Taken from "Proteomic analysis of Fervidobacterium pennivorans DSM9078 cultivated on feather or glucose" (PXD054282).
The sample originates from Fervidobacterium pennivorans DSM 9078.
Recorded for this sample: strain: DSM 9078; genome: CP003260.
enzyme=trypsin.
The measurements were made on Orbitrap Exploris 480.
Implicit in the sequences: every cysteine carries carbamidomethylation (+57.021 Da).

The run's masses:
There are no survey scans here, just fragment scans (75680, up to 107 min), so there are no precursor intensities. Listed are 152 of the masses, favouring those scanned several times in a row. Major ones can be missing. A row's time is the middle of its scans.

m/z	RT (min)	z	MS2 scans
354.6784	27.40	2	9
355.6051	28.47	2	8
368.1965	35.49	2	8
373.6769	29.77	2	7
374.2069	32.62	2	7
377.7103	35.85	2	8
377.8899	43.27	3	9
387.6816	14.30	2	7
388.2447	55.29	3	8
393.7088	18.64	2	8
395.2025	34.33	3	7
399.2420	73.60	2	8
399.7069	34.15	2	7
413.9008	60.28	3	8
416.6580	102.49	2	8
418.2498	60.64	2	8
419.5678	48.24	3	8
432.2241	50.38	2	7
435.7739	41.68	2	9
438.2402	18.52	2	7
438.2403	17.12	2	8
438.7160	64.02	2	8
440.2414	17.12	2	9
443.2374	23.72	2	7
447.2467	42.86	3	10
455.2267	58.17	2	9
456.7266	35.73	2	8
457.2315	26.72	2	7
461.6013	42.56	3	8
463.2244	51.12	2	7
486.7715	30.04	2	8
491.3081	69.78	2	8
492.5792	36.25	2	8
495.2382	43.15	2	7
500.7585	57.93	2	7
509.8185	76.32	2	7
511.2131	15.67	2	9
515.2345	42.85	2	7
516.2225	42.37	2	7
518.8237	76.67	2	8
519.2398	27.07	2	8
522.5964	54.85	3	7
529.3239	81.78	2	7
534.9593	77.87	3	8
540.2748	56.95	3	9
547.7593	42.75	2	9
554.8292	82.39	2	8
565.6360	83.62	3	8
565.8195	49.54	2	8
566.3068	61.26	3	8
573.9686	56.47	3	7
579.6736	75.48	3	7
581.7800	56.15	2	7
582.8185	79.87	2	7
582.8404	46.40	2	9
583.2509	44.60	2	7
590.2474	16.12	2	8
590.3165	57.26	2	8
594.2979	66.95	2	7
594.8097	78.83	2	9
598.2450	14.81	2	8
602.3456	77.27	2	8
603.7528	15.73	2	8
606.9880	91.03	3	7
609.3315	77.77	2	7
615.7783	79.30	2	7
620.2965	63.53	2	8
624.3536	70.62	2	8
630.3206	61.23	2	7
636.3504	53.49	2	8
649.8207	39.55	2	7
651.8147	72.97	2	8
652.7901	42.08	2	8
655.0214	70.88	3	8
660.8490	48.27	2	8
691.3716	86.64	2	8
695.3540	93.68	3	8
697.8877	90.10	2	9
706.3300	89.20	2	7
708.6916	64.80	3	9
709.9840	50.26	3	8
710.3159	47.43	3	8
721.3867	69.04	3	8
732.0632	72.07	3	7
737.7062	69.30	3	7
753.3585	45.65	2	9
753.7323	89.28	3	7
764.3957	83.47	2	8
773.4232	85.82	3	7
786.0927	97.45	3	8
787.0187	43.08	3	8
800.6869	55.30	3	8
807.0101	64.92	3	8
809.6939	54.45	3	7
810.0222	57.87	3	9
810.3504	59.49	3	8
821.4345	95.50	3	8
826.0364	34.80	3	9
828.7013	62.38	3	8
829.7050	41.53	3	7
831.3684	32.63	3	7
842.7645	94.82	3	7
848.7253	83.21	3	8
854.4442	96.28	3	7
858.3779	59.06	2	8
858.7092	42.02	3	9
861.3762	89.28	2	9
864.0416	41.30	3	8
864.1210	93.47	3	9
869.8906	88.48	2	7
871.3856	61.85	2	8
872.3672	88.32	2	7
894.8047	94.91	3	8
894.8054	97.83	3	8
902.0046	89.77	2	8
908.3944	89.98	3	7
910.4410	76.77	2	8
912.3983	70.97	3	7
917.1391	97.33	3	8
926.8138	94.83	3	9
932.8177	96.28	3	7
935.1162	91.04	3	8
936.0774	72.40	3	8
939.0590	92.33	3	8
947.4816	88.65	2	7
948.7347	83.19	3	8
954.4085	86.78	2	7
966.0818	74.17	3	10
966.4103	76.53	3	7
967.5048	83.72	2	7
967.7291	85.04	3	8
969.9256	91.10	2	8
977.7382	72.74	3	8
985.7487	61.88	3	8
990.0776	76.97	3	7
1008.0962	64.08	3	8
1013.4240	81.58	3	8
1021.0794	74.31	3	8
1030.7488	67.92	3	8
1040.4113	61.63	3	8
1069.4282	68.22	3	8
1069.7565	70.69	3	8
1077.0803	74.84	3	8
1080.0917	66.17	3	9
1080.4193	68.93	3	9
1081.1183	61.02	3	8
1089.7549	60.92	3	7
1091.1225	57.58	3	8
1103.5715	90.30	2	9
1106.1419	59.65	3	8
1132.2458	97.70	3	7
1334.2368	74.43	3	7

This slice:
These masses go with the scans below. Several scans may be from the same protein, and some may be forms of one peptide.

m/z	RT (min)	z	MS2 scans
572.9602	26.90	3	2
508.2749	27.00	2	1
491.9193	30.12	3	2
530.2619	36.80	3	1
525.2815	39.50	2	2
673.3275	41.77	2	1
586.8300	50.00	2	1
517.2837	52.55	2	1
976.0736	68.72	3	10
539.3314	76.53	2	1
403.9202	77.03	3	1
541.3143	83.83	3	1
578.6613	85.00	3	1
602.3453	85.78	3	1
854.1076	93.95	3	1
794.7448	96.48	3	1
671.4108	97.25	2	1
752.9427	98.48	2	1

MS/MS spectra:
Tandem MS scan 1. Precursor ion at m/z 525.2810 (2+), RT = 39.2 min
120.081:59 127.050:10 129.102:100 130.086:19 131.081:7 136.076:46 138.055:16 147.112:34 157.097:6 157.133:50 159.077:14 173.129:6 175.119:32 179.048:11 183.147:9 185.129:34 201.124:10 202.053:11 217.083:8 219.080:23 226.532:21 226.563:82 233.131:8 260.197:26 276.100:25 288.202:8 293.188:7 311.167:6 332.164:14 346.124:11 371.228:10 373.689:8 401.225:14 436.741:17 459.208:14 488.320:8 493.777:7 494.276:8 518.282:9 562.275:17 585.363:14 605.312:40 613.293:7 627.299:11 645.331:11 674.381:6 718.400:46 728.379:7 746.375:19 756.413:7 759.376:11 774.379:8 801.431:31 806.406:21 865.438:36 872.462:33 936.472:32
Possible peptides:
1. IAM(+15.99)ISEEIK (near certain)
Protein: Uridine kinase (Ferpe_0373, H9UAH0)
Peak labels: {"y(1) +K": 147.112, "y(2) +I": 260.197, "y(4) +EE": 518.282, "y(5) +S": 605.312, "y(6) +I": 718.400, "y(7) +M(+15.99)": 865.438, "y(8) +A": 936.472, "b(2) +IA": 185.129, "b(3) +M(+15.99)": 332.164, "y(1)-H2O": 129.102, "y(1)-NH3": 130.086, "y(3)-H2O": 371.228, "y(7)-CH4SO": 801.431, "a(2)": 157.133, "SEE internal": 346.124, "ISEE internal": 459.208}

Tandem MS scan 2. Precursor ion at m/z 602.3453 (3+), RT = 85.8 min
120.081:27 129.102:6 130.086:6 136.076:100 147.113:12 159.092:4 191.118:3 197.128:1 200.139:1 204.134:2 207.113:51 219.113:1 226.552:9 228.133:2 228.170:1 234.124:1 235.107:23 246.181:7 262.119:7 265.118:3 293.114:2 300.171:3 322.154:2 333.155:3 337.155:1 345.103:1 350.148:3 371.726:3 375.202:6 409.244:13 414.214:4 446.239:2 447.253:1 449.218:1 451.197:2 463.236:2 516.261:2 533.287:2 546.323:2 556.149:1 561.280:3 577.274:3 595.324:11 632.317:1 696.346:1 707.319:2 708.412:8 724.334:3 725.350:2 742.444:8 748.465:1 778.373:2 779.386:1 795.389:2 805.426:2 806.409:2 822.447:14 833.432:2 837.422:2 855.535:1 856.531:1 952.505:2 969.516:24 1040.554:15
Possible peptides:
1. YEQGFVLLLPVVKDGK (near certain)
Protein: Uridine kinase (Ferpe_0373, H9UAH0)
Peak labels: {"y(1) +K": 147.113, "y(2) +G": 204.134, "y(4) +KD": 447.253, "y(5) +V": 546.323, "y(7) +PV": 742.444, "y(7)^2": 371.726, "y(8) +L": 855.535, "b(2) +YE": 293.114, "b(6)": 724.334, "b(7) +L": 837.422, "y(1)-H2O": 129.102, "y(1)-NH3": 130.086, "a(2)": 265.118, "QGF internal": 333.155, "immonium F": 120.081, "immonium Y": 136.076, "y(8) isotope": 856.531}

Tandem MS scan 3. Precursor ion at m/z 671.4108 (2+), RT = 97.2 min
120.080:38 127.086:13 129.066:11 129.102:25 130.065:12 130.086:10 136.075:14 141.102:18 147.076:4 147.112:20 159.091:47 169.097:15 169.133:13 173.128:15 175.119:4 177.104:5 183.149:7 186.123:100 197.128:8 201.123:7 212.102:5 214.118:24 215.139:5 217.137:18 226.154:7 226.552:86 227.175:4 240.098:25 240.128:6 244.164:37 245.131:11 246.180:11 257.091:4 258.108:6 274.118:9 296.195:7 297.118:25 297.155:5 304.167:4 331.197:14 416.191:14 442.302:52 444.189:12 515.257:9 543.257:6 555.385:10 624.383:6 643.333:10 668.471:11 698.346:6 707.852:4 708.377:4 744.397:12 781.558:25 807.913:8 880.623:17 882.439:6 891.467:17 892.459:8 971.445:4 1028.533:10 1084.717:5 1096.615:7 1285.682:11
Possible peptides:
1. EQGFVLLLPVVK (near certain)
Protein: Uridine kinase (Ferpe_0373, H9UAH0)
Peak labels: {"y(1) +K": 147.112, "y(2) +V": 246.180, "y(4) +PV": 442.302, "y(5) +L": 555.385, "y(6) +L": 668.471, "y(7) +L": 781.558, "y(8) +V": 880.623, "y(10) +GF": 1084.717, "b(2) +EQ": 258.108, "y(1)-H2O": 129.102, "y(1)-NH3": 130.086, "b(2)-H2O": 240.098, "b(3)-H2O": 297.118, "b(4)-H2O": 444.189, "b(5)-H2O": 543.257, "PVV internal": 296.195, "GFV internal": 304.167, "immonium F": 120.080}

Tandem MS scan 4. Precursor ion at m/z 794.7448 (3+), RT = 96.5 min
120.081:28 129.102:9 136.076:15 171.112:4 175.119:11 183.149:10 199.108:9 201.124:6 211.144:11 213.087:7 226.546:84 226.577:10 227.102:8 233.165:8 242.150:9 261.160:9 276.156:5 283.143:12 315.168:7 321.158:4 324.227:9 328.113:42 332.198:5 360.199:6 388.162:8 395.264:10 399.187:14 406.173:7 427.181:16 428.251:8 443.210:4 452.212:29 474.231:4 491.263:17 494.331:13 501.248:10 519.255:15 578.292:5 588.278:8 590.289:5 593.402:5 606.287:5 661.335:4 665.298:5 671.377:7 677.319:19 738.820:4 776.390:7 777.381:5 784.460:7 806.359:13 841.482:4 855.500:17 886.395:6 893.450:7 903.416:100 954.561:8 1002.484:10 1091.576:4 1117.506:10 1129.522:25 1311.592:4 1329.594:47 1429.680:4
Possible peptides:
1. IFAEPLLAVVPDDVPESTEANR (near certain)
Protein: Uridine kinase (Ferpe_0373, H9UAH0)
Peak labels: {"y(1) +R": 175.119, "y(3) +AN": 360.199, "y(5) +TE": 590.289, "y(6) +S": 677.319, "y(7) +E": 806.359, "y(8) +P": 903.416, "y(8)^2": 452.212, "y(9) +V": 1002.484, "y(10) +D": 1117.506, "y(12) +PD": 1329.594, "y(12)^2": 665.298, "b(2) +IF": 261.160, "b(3) +A": 332.198, "b(6) +EPL": 671.377, "b(7) +L": 784.460, "b(8) +A": 855.500, "b(9) +V": 954.561, "y(8)-NH3": 886.395, "y(8)-H2O^2": 443.210, "y(12)-H2O": 1311.592, "a(2)": 233.165, "AV internal": 171.112, "PL-CO internal": 183.149, "EP-CO internal": 199.108, "PL internal": 211.144, "PD internal": 213.087, "EP internal": 227.102, "PLL internal": 324.227, "PDD internal": 328.113, "PLLA internal": 395.264, "VPDD internal": 427.181, "PLLAV internal": 494.331, "PLLAVV internal": 593.402, "immonium F": 120.081}

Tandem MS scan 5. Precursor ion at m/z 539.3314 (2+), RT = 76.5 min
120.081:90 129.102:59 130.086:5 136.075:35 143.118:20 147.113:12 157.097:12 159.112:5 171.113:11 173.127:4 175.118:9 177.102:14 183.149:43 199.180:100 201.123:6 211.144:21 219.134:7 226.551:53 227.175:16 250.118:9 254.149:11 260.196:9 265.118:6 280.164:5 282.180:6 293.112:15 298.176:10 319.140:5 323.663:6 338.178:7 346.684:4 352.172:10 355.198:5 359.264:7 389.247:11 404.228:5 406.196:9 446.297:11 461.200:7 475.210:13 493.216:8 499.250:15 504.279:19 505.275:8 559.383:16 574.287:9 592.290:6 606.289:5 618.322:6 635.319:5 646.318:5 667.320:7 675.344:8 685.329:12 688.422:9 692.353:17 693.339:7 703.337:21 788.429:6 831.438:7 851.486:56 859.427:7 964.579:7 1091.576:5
Possible peptides:
1. LIYELSVLK (near certain)
Protein: Uridine kinase (Ferpe_0373, H9UAH0)
Peak labels: {"y(1) +K": 147.113, "y(2) +L": 260.196, "y(3) +V": 359.264, "y(4) +S": 446.297, "y(5) +L": 559.383, "y(6) +E": 688.422, "y(7) +Y": 851.486, "y(8) +I": 964.579, "b(2) +LI": 227.175, "y(1)-H2O": 129.102, "y(1)-NH3": 130.086, "a(2)": 199.180, "IYE internal": 406.196, "immonium Y": 136.075}

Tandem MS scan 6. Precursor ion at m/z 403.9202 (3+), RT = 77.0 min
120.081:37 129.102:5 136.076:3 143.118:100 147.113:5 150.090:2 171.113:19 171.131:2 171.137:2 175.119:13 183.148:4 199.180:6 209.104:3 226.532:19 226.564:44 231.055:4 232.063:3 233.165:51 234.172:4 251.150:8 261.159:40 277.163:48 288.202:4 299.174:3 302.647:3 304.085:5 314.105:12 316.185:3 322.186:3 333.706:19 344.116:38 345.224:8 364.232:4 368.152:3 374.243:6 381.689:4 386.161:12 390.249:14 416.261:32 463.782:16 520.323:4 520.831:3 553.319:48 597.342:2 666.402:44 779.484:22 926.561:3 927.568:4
Possible peptides:
1. GLLFILHAAVR (near certain)
Protein: Uridine kinase (Ferpe_0373, H9UAH0)
Peak labels: {"y(1) +R": 175.119, "y(3) +AV": 345.224, "y(4) +A": 416.261, "y(5) +H": 553.319, "y(5)^2": 277.163, "y(6) +L": 666.402, "y(6)^2": 333.706, "y(7) +I": 779.484, "y(7)^2": 390.249, "y(8) +F": 926.561, "y(8)^2": 463.782, "y(9)^2 +L": 520.323, "b(2) +GL": 171.113, "a(2)": 143.118, "HA internal": 209.104, "LF-CO internal": 233.165, "LH internal": 251.150, "LF internal": 261.159, "LHA internal": 322.186, "ILH internal": 364.232, "LLF internal": 374.243, "immonium F": 120.081, "y(8) isotope": 927.568}

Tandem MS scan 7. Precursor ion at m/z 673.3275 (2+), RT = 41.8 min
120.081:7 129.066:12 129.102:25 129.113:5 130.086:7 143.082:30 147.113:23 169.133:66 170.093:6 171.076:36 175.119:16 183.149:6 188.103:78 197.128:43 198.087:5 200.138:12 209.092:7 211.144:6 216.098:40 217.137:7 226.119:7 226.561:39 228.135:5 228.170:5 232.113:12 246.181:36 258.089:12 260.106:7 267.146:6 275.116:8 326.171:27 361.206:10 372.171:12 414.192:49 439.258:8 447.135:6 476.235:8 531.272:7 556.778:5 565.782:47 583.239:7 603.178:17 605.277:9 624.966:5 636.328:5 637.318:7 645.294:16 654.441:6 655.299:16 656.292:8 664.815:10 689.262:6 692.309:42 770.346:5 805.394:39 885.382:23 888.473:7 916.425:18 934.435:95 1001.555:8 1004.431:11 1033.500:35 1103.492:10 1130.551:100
Possible peptides:
1. NTPVELSEDDVK (near certain)
Protein: Uridine kinase (Ferpe_0373, H9UAH0)
Peak labels: {"y(1) +K": 147.113, "y(2) +V": 246.181, "y(3) +D": 361.206, "y(4) +D": 476.235, "y(5) +E": 605.277, "y(6) +S": 692.309, "y(7) +L": 805.394, "y(8) +E": 934.435, "y(9) +V": 1033.500, "y(10) +P": 1130.551, "y(10)^2": 565.782, "b(2) +NT": 216.098, "y(1)-H2O": 129.102, "y(1)-NH3": 130.086, "y(2)-H2O": 228.170, "y(8)-H2O": 916.425, "y(10)-H2O^2": 556.778, "b(2)-H2O": 198.087, "b(6)-H2O": 636.328, "b(6)-NH3": 637.318, "a(2)": 188.103, "parent-NH3^2": 664.815, "PV-CO internal": 169.133, "PV internal": 197.128, "PVE internal": 326.171, "SEDD internal": 447.135}

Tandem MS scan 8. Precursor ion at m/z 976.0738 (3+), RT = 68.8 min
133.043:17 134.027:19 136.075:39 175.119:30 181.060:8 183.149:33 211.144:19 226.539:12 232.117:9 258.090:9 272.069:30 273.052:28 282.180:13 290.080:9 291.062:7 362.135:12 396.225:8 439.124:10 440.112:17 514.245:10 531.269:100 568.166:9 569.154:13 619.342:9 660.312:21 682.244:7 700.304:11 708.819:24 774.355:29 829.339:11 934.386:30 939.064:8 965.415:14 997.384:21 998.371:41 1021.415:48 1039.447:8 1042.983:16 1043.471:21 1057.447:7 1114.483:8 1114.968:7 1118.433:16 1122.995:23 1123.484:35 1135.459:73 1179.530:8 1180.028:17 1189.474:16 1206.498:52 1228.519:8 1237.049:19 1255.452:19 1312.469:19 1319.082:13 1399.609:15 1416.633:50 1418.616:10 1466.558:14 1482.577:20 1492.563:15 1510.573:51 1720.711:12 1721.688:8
Possible peptides: unassigned

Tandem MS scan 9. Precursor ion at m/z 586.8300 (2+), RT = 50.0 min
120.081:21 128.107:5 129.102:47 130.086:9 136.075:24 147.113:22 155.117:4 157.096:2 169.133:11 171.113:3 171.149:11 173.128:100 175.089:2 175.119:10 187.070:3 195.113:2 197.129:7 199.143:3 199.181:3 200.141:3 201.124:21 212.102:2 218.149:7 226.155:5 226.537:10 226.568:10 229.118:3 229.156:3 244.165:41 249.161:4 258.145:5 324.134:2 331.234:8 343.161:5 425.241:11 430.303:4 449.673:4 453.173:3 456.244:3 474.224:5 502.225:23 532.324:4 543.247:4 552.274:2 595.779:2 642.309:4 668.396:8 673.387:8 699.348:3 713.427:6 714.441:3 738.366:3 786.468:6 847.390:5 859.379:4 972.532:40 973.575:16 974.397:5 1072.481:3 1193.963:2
Possible peptides:
1. TVGELNEVIAK (near certain)
Protein: Uridine kinase (Ferpe_0373, H9UAH0)
Peak labels: {"y(1) +K": 147.113, "y(2) +A": 218.149, "y(3) +I": 331.234, "y(4) +V": 430.303, "y(6) +NE": 673.387, "y(7) +L": 786.468, "y(9) +GE": 972.532, "b(2) +TV": 201.124, "b(3) +G": 258.145, "y(1)-H2O": 129.102, "y(1)-NH3": 130.086, "y(2)-H2O": 200.141, "a(2)": 173.128, "NEV internal": 343.161, "LNEV internal": 456.244}

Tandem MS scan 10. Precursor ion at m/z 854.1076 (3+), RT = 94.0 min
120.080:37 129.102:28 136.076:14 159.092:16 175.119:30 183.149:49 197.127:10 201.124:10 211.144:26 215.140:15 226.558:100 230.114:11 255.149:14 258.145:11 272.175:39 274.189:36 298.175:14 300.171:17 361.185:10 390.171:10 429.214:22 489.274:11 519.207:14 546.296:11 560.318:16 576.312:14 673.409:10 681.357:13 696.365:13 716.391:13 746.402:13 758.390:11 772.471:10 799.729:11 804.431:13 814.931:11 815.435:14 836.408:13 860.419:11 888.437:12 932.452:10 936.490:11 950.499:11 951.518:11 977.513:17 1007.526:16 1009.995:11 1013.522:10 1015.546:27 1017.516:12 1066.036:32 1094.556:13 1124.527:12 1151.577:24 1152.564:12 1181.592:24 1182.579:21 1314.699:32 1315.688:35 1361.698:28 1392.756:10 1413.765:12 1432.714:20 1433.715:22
Possible peptides:
1. WLEIM(+15.99)EIN(+0.98)TVGELNEVIAKGER (toss-up)
2. WLEIM(+15.99)EINTVGELNEVIAKGER as its M+1 isotope (toss-up)
Either deamidation, or the instrument picked a heavier isotope.
Protein: Uridine kinase (Ferpe_0373, H9UAH0)
Peak labels (best match): {"y(1) +R": 175.119, "y(3) +GE": 361.185, "y(4) +K": 489.274, "y(5) +A": 560.318, "y(6) +I": 673.409, "y(7) +V": 772.471, "y(9) +NE": 1015.546, "y(12) +GEL": 1314.699, "y(13) +V": 1413.765, "y(15)^2 +N(+0.98)T": 815.435, "y(17)^2 +EI": 936.490, "y(18)^2 +M(+15.99)": 1009.995, "b(2) +WL": 300.171, "b(3) +E": 429.214, "a(2)": 272.175, "TVG internal": 258.145, "EIM(+15.99) internal": 390.171, "immonium W": 159.092}

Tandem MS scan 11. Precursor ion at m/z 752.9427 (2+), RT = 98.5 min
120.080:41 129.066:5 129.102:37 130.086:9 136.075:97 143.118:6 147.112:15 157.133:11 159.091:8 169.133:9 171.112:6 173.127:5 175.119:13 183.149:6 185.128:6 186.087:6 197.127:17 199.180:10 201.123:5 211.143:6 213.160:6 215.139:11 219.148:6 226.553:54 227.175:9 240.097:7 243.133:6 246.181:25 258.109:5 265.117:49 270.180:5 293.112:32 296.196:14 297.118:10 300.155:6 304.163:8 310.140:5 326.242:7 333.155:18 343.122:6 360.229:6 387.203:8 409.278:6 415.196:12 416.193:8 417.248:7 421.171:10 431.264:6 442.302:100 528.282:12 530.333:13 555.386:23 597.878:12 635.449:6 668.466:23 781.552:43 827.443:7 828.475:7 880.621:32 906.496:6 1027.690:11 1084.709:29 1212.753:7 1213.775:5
Against scan 3, this peptide measures about 163.06 Da heavier. The peaks in common include scan 3's y(1), y(2), y(4), y(5), y(6), y(7), y(8) and y(10). Shifted by that mass: that scan's b(2) to 421.171 (b(3) here).
Possible peptides:
1. YEQGFVLLLPVVK (near certain)
Protein: Uridine kinase (Ferpe_0373, H9UAH0)
Peak labels: {"y(1) +K": 147.112, "y(2) +V": 246.181, "y(4) +PV": 442.302, "y(5) +L": 555.386, "y(6) +L": 668.466, "y(7) +L": 781.552, "y(8) +V": 880.621, "y(9) +F": 1027.690, "y(10) +G": 1084.709, "b(2) +YE": 293.112, "b(3) +Q": 421.171, "y(1)-H2O": 129.102, "y(1)-NH3": 130.086, "a(2)": 265.117, "PV-CO internal": 169.133, "LP-CO internal": 183.149, "QG internal": 186.087, "PV internal": 197.127, "LL-CO internal": 199.180, "LP internal": 211.143, "VL internal": 213.160, "LL internal": 227.175, "EQ-H2O internal": 240.097, "EQ internal": 258.109, "PVV internal": 296.196, "GFV internal": 304.163, "VLL internal": 326.242, "QGF internal": 333.155, "FVL internal": 360.229, "LPVV internal": 409.278, "GFVL internal": 417.248, "immonium F": 120.080, "immonium Y": 136.075}

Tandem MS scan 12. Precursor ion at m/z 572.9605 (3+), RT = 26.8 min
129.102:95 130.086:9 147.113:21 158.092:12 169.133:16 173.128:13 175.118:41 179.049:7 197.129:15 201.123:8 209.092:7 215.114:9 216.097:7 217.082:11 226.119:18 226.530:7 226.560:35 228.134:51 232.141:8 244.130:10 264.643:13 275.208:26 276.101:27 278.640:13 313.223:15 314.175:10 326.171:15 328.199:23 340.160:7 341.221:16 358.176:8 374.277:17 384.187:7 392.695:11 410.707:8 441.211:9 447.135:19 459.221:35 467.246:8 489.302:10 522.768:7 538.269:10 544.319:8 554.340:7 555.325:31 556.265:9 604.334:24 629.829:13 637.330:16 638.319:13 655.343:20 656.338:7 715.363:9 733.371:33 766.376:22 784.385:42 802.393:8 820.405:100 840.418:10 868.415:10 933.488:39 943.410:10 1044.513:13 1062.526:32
Possible peptides:
1. DKNTPVELSEDDVKK (near certain)
Protein: Uridine kinase (Ferpe_0373, H9UAH0)
Peak labels: {"y(1) +K": 147.113, "y(2) +K": 275.208, "y(3) +V": 374.277, "y(4) +D": 489.302, "y(5) +D": 604.334, "y(6) +E": 733.371, "y(7) +S": 820.405, "y(7)^2": 410.707, "y(8) +L": 933.488, "y(8)^2": 467.246, "y(9) +E": 1062.526, "y(11)^2 +PV": 629.829, "b(2) +DK": 244.130, "b(3) +N": 358.176, "b(4) +T": 459.221, "b(5) +P": 556.265, "b(5)^2": 278.640, "b(6) +V": 655.343, "b(7) +E": 784.385, "b(7)^2": 392.695, "y(1)-H2O": 129.102, "y(1)-NH3": 130.086, "y(6)-H2O": 715.363, "y(7)-H2O": 802.393, "y(9)-H2O": 1044.513, "y(9)-H2O^2": 522.768, "b(2)-H2O": 226.119, "b(3)-H2O": 340.160, "b(4)-H2O": 441.211, "b(5)-H2O": 538.269, "b(6)-H2O": 637.330, "b(6)-NH3": 638.319, "b(7)-H2O": 766.376, "b(7)-NH3^2": 384.187, "PV-CO internal": 169.133, "LS-CO internal": 173.128, "PV internal": 197.129, "LS internal": 201.123, "NT internal": 216.097, "SE internal": 217.082, "PVE internal": 326.171, "SEDD internal": 447.135}

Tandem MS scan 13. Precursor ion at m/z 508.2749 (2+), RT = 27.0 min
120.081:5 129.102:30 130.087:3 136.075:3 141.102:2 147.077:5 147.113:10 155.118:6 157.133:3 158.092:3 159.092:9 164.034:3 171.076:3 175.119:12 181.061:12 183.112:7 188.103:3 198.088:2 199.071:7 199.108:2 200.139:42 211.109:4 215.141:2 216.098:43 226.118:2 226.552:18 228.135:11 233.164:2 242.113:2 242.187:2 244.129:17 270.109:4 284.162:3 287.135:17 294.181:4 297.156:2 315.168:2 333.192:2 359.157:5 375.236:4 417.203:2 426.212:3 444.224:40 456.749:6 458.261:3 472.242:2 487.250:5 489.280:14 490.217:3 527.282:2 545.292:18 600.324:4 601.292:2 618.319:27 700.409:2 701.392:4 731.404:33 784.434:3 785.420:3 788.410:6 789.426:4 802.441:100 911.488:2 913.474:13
Possible peptides:
1. NISTPEQVK (toss-up)
Protein: beta-N-acetylhexosaminidase (JM64_08045, A0A172T4K1), if the peptide is right
Peak labels: {"y(1) +K": 147.113, "y(5)": 600.324, "y(6) +T": 701.392, "y(7) +S": 788.410, "b(2) +NI": 228.135, "b(3) +S": 315.168, "y(1)-H2O": 129.102, "y(1)-NH3": 130.087, "b(2)-NH3": 211.109, "b(3)-H2O": 297.156, "a(2)": 200.139}
Likely also present: SQALENSLR [z=2] - y(1) 175.119, b(2) 216.098, b(3) 287.135, y(3) 375.236, y(4) 489.280, y(5) 618.319, y(6) 731.404, y(7) 802.441

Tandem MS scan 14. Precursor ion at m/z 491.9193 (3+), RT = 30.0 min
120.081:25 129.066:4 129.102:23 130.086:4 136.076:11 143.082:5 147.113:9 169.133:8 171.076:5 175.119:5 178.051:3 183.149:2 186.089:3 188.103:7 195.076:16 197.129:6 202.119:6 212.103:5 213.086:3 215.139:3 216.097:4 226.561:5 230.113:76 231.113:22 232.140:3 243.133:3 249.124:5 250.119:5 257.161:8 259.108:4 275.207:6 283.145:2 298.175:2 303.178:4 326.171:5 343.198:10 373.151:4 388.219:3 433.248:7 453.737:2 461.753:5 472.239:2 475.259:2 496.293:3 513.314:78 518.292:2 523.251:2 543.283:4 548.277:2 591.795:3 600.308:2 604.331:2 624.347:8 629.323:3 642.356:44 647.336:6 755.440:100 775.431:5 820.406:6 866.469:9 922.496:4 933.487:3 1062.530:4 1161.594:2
Relative to scan 7, the neutral mass is about 128.10 Da heavier. Recurring here: that scan's b(2) and y(1). Moved by the same mass: scan 7's y(4) to 604.331 (y(5) here), y(6) to 820.406 (y(7) here), y(7) to 933.487 (y(8) here), y(8) to 1062.530 (y(9) here), y(9) to 1161.594 (y(10) here).
Possible peptides:
1. NTPVELSEDDVKK (very likely)
Protein: Uridine kinase (Ferpe_0373, H9UAH0)
Peak labels: {"y(1) +K": 147.113, "y(2) +K": 275.207, "y(5) +DDV": 604.331, "y(7) +SE": 820.406, "y(8) +L": 933.487, "y(9) +E": 1062.530, "y(10) +V": 1161.594, "b(2) +NT": 216.097, "y(1)-H2O": 129.102, "y(1)-NH3": 130.086, "b(5)-H2O": 523.251, "a(2)": 188.103}
Likely also present: TQIEPIAGR [z=2] - y(1) 175.119, b(2) 230.113, y(2) 232.140, y(3) 303.178, b(3) 343.198, b(4) 472.239, y(5) 513.314, y(6) 642.356, y(7) 755.440

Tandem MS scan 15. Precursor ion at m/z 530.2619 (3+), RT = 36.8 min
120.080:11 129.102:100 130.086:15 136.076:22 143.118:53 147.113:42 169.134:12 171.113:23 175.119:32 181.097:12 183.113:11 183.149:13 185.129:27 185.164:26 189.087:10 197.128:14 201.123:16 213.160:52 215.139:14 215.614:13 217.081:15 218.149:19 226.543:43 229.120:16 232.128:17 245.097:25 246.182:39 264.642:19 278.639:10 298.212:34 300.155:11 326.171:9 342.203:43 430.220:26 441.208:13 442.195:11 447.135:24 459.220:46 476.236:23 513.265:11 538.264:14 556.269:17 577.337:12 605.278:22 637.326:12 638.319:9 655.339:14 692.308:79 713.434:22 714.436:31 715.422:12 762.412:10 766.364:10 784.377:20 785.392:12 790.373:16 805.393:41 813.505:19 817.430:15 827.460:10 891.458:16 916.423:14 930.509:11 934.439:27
Relative to scan 12, this peptide measures about 128.10 Da lighter. The peaks in common include scan 12's b(4), b(5), b(5)^2, b(6), b(7) and y(1). Shifted by that mass: that scan's y(3) to 246.182 (y(2) here), y(5) to 476.236 (y(4) here), y(6) to 605.278 (y(5) here), y(7) to 692.308 (y(6) here), y(8) to 805.393 (y(7) here).
Possible peptides:
1. DKNTPVELSEDDVK (near certain)
Protein: Uridine kinase (Ferpe_0373, H9UAH0)
Peak labels: {"y(1) +K": 147.113, "y(2) +V": 246.182, "y(4) +DD": 476.236, "y(5) +E": 605.278, "y(6) +S": 692.308, "y(7) +L": 805.393, "y(8) +E": 934.439, "b(4)": 459.220, "b(5) +P": 556.269, "b(5)^2": 278.639, "b(6) +V": 655.339, "b(7) +E": 784.377, "y(1)-H2O": 129.102, "y(1)-NH3": 130.086, "y(8)-H2O": 916.423, "b(4)-H2O": 441.208, "b(4)-NH3": 442.195, "b(5)-H2O": 538.264, "b(6)-H2O": 637.326, "b(6)-NH3": 638.319, "b(7)-H2O": 766.364, "PVE internal": 326.171, "VEL internal": 342.203, "SEDD internal": 447.135}

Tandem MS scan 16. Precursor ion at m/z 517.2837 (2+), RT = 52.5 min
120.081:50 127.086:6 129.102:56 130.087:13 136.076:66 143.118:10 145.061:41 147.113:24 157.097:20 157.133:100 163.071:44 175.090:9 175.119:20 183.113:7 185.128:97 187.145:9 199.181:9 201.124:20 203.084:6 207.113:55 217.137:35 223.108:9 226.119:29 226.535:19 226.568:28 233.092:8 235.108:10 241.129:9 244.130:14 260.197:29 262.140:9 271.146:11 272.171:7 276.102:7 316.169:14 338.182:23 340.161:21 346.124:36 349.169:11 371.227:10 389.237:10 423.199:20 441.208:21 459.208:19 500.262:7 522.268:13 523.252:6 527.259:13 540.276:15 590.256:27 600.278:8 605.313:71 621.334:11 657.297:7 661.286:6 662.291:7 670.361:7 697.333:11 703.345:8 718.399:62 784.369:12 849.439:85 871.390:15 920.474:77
Relative to scan 1, the neutral mass is about 15.99 Da lighter. Shared peaks include that scan's b(2), y(1), y(2), y(5) and y(6). Moved by the same mass: scan 1's b(3) to 316.169, y(7) to 849.439, y(8) to 920.474.
Possible peptides:
1. IAMISEEIK (near certain)
Protein: Uridine kinase (Ferpe_0373, H9UAH0)
Peak labels: {"y(1) +K": 147.113, "y(2) +I": 260.197, "y(3) +E": 389.237, "y(5) +SE": 605.313, "y(6) +I": 718.399, "y(7) +M": 849.439, "y(8) +A": 920.474, "b(2) +IA": 185.128, "b(3) +M": 316.169, "y(1)-H2O": 129.102, "y(1)-NH3": 130.087, "y(3)-H2O": 371.227, "a(2)": 157.133, "SEE internal": 346.124, "ISEE internal": 459.208}

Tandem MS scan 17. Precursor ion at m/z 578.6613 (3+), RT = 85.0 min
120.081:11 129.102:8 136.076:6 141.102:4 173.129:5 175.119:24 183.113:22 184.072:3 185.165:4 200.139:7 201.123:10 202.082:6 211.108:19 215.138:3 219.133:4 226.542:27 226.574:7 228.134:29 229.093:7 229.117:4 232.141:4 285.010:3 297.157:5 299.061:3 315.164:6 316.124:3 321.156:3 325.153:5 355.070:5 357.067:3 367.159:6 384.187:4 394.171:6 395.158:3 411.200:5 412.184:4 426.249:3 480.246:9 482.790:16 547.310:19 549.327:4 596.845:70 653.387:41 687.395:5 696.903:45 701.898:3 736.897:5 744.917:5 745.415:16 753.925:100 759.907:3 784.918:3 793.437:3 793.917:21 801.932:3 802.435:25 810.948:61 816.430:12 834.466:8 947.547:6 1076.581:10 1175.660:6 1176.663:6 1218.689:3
Possible peptides:
1. LNNSIVELFRPIYR (near certain)
Protein: Uridine kinase (Ferpe_0373, H9UAH0)
Peak labels: {"y(1) +R": 175.119, "y(6)^2": 426.249, "y(7)^2 +L": 482.790, "y(8)^2 +E": 547.310, "y(9)^2 +V": 596.845, "y(10)^2 +I": 653.387, "y(11)^2 +S": 696.903, "y(12)^2 +N": 753.925, "y(13)^2 +N": 810.948, "b(2) +LN": 228.134, "y(2)-NH3": 321.156, "y(5)-NH3": 687.395, "y(6)-NH3": 834.466, "y(7)-NH3": 947.547, "y(8)-NH3": 1076.581, "y(9)-NH3": 1175.660, "y(12)-H2O^2": 744.917, "y(12)-NH3^2": 745.415, "y(13)-NH3^2": 802.435, "b(2)-NH3": 211.108, "b(3)-NH3": 325.153, "b(4)-H2O": 411.200, "b(4)-NH3": 412.184, "a(2)": 200.139, "SI-CO internal": 173.129, "SI-H2O internal": 183.113, "NS-H2O internal": 184.072, "SI internal": 201.123, "NS internal": 202.082, "NN internal": 229.093, "VE internal": 229.117, "NSI-H2O internal": 297.157, "NSI internal": 315.164, "NNS internal": 316.124, "immonium F": 120.081, "immonium Y": 136.076, "y(9)-NH3 isotope": 1176.663}

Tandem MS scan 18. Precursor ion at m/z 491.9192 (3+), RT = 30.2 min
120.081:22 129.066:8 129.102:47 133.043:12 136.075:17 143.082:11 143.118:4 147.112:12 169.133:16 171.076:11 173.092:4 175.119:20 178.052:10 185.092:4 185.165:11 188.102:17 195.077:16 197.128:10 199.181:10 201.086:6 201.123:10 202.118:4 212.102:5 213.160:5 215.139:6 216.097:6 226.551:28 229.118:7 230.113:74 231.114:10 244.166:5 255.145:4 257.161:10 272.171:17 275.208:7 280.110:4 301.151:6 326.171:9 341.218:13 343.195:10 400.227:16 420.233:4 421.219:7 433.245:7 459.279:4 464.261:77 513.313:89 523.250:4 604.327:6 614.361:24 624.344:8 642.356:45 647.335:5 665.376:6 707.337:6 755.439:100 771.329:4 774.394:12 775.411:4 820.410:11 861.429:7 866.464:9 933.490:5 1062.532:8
The same precursor as scan 14 and at about the same time. The peaks in common include that scan's b(2), y(1), y(2), y(5), y(7), y(8) and y(9).
Possible peptides:
1. NTPVELSEDDVKK (very likely)
Protein: Uridine kinase (Ferpe_0373, H9UAH0)
Peak labels: {"y(1) +K": 147.112, "y(2) +K": 275.208, "y(5) +DDV": 604.327, "y(7) +SE": 820.410, "y(8) +L": 933.490, "y(9) +E": 1062.532, "b(2) +NT": 216.097, "y(1)-H2O": 129.102, "b(5)-H2O": 523.250, "a(2)": 188.102}
Likely also present: TQIEPIAGR [z=2] - y(1) 175.119, b(2) 230.113, b(3) 343.195, y(5) 513.313, y(6) 642.356, y(7) 755.439

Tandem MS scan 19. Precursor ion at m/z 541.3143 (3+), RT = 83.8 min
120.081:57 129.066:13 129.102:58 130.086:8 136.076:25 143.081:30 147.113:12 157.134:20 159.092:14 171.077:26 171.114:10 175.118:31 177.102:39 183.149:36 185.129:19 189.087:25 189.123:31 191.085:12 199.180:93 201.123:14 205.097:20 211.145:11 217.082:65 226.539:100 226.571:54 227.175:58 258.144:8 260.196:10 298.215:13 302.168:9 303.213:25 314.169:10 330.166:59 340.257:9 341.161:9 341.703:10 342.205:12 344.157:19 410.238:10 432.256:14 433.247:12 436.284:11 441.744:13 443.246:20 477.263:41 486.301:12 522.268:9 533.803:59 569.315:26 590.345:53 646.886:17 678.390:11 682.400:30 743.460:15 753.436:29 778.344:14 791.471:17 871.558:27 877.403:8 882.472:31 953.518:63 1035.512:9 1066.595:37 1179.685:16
Possible peptides:
1. TDLIILAEALHEKR (near certain)
Protein: Uridine kinase (Ferpe_0373, H9UAH0)
Peak labels: {"y(1) +R": 175.118, "y(2) +K": 303.213, "y(3) +E": 432.256, "y(4) +H": 569.315, "y(5) +L": 682.400, "y(5)^2": 341.703, "y(6) +A": 753.436, "y(7) +E": 882.472, "y(7)^2": 441.744, "y(8) +A": 953.518, "y(8)^2": 477.263, "y(9) +L": 1066.595, "y(9)^2": 533.803, "y(10) +I": 1179.685, "y(10)^2": 590.345, "y(11)^2 +I": 646.886, "b(2) +TD": 217.082, "b(3) +L": 330.166, "b(4) +I": 443.246, "a(2)": 189.087, "a(3)": 302.168, "LA-CO internal": 157.134, "LA internal": 185.129, "LI-CO internal": 199.180, "LI internal": 227.175, "EK internal": 258.144, "LAE internal": 314.169, "LII internal": 340.257}

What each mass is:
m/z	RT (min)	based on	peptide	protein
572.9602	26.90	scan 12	DKNTPVELSEDDVKK	Uridine kinase (H9UAH0)
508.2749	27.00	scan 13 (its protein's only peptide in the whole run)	NISTPEQVK (only a guess)	beta-N-acetylhexosaminidase (A0A172T4K1), if the peptide is right (rests on one peptide)
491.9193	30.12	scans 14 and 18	NTPVELSEDDVKK	Uridine kinase (H9UAH0)
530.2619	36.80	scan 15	DKNTPVELSEDDVK	Uridine kinase (H9UAH0)
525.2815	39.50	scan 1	IAM(+15.99)ISEEIK	Uridine kinase (H9UAH0)
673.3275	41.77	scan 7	NTPVELSEDDVK	Uridine kinase (H9UAH0)
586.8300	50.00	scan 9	TVGELNEVIAK	Uridine kinase (H9UAH0)
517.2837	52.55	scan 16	IAMISEEIK	Uridine kinase (H9UAH0)
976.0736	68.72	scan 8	unknown	-
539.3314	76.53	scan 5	LIYELSVLK	Uridine kinase (H9UAH0)
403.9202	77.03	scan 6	GLLFILHAAVR	Uridine kinase (H9UAH0)
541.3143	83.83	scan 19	TDLIILAEALHEKR	Uridine kinase (H9UAH0)
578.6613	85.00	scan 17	LNNSIVELFRPIYR	Uridine kinase (H9UAH0)
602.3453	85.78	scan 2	YEQGFVLLLPVVKDGK	Uridine kinase (H9UAH0)
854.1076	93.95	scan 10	WLEIM(+15.99)EIN(+0.98)TVGELNEVIAKGER (uncertain)	Uridine kinase (H9UAH0)
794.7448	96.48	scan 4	IFAEPLLAVVPDDVPESTEANR	Uridine kinase (H9UAH0)
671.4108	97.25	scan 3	EQGFVLLLPVVK	Uridine kinase (H9UAH0)
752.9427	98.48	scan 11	YEQGFVLLLPVVK	Uridine kinase (H9UAH0)

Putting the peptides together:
- Scans 1, 2, 3, 4, 5, 6, 7, 9, 10, 11, 12, 14, 15, 16, 17, 18 and 19: 15 peptides of Uridine kinase (Ferpe_0373, H9UAH0). These scans cover residues 41-54, 75-85, 109-123, 203-218, 240-261, 264-286 and 493-523 of its 557 residues.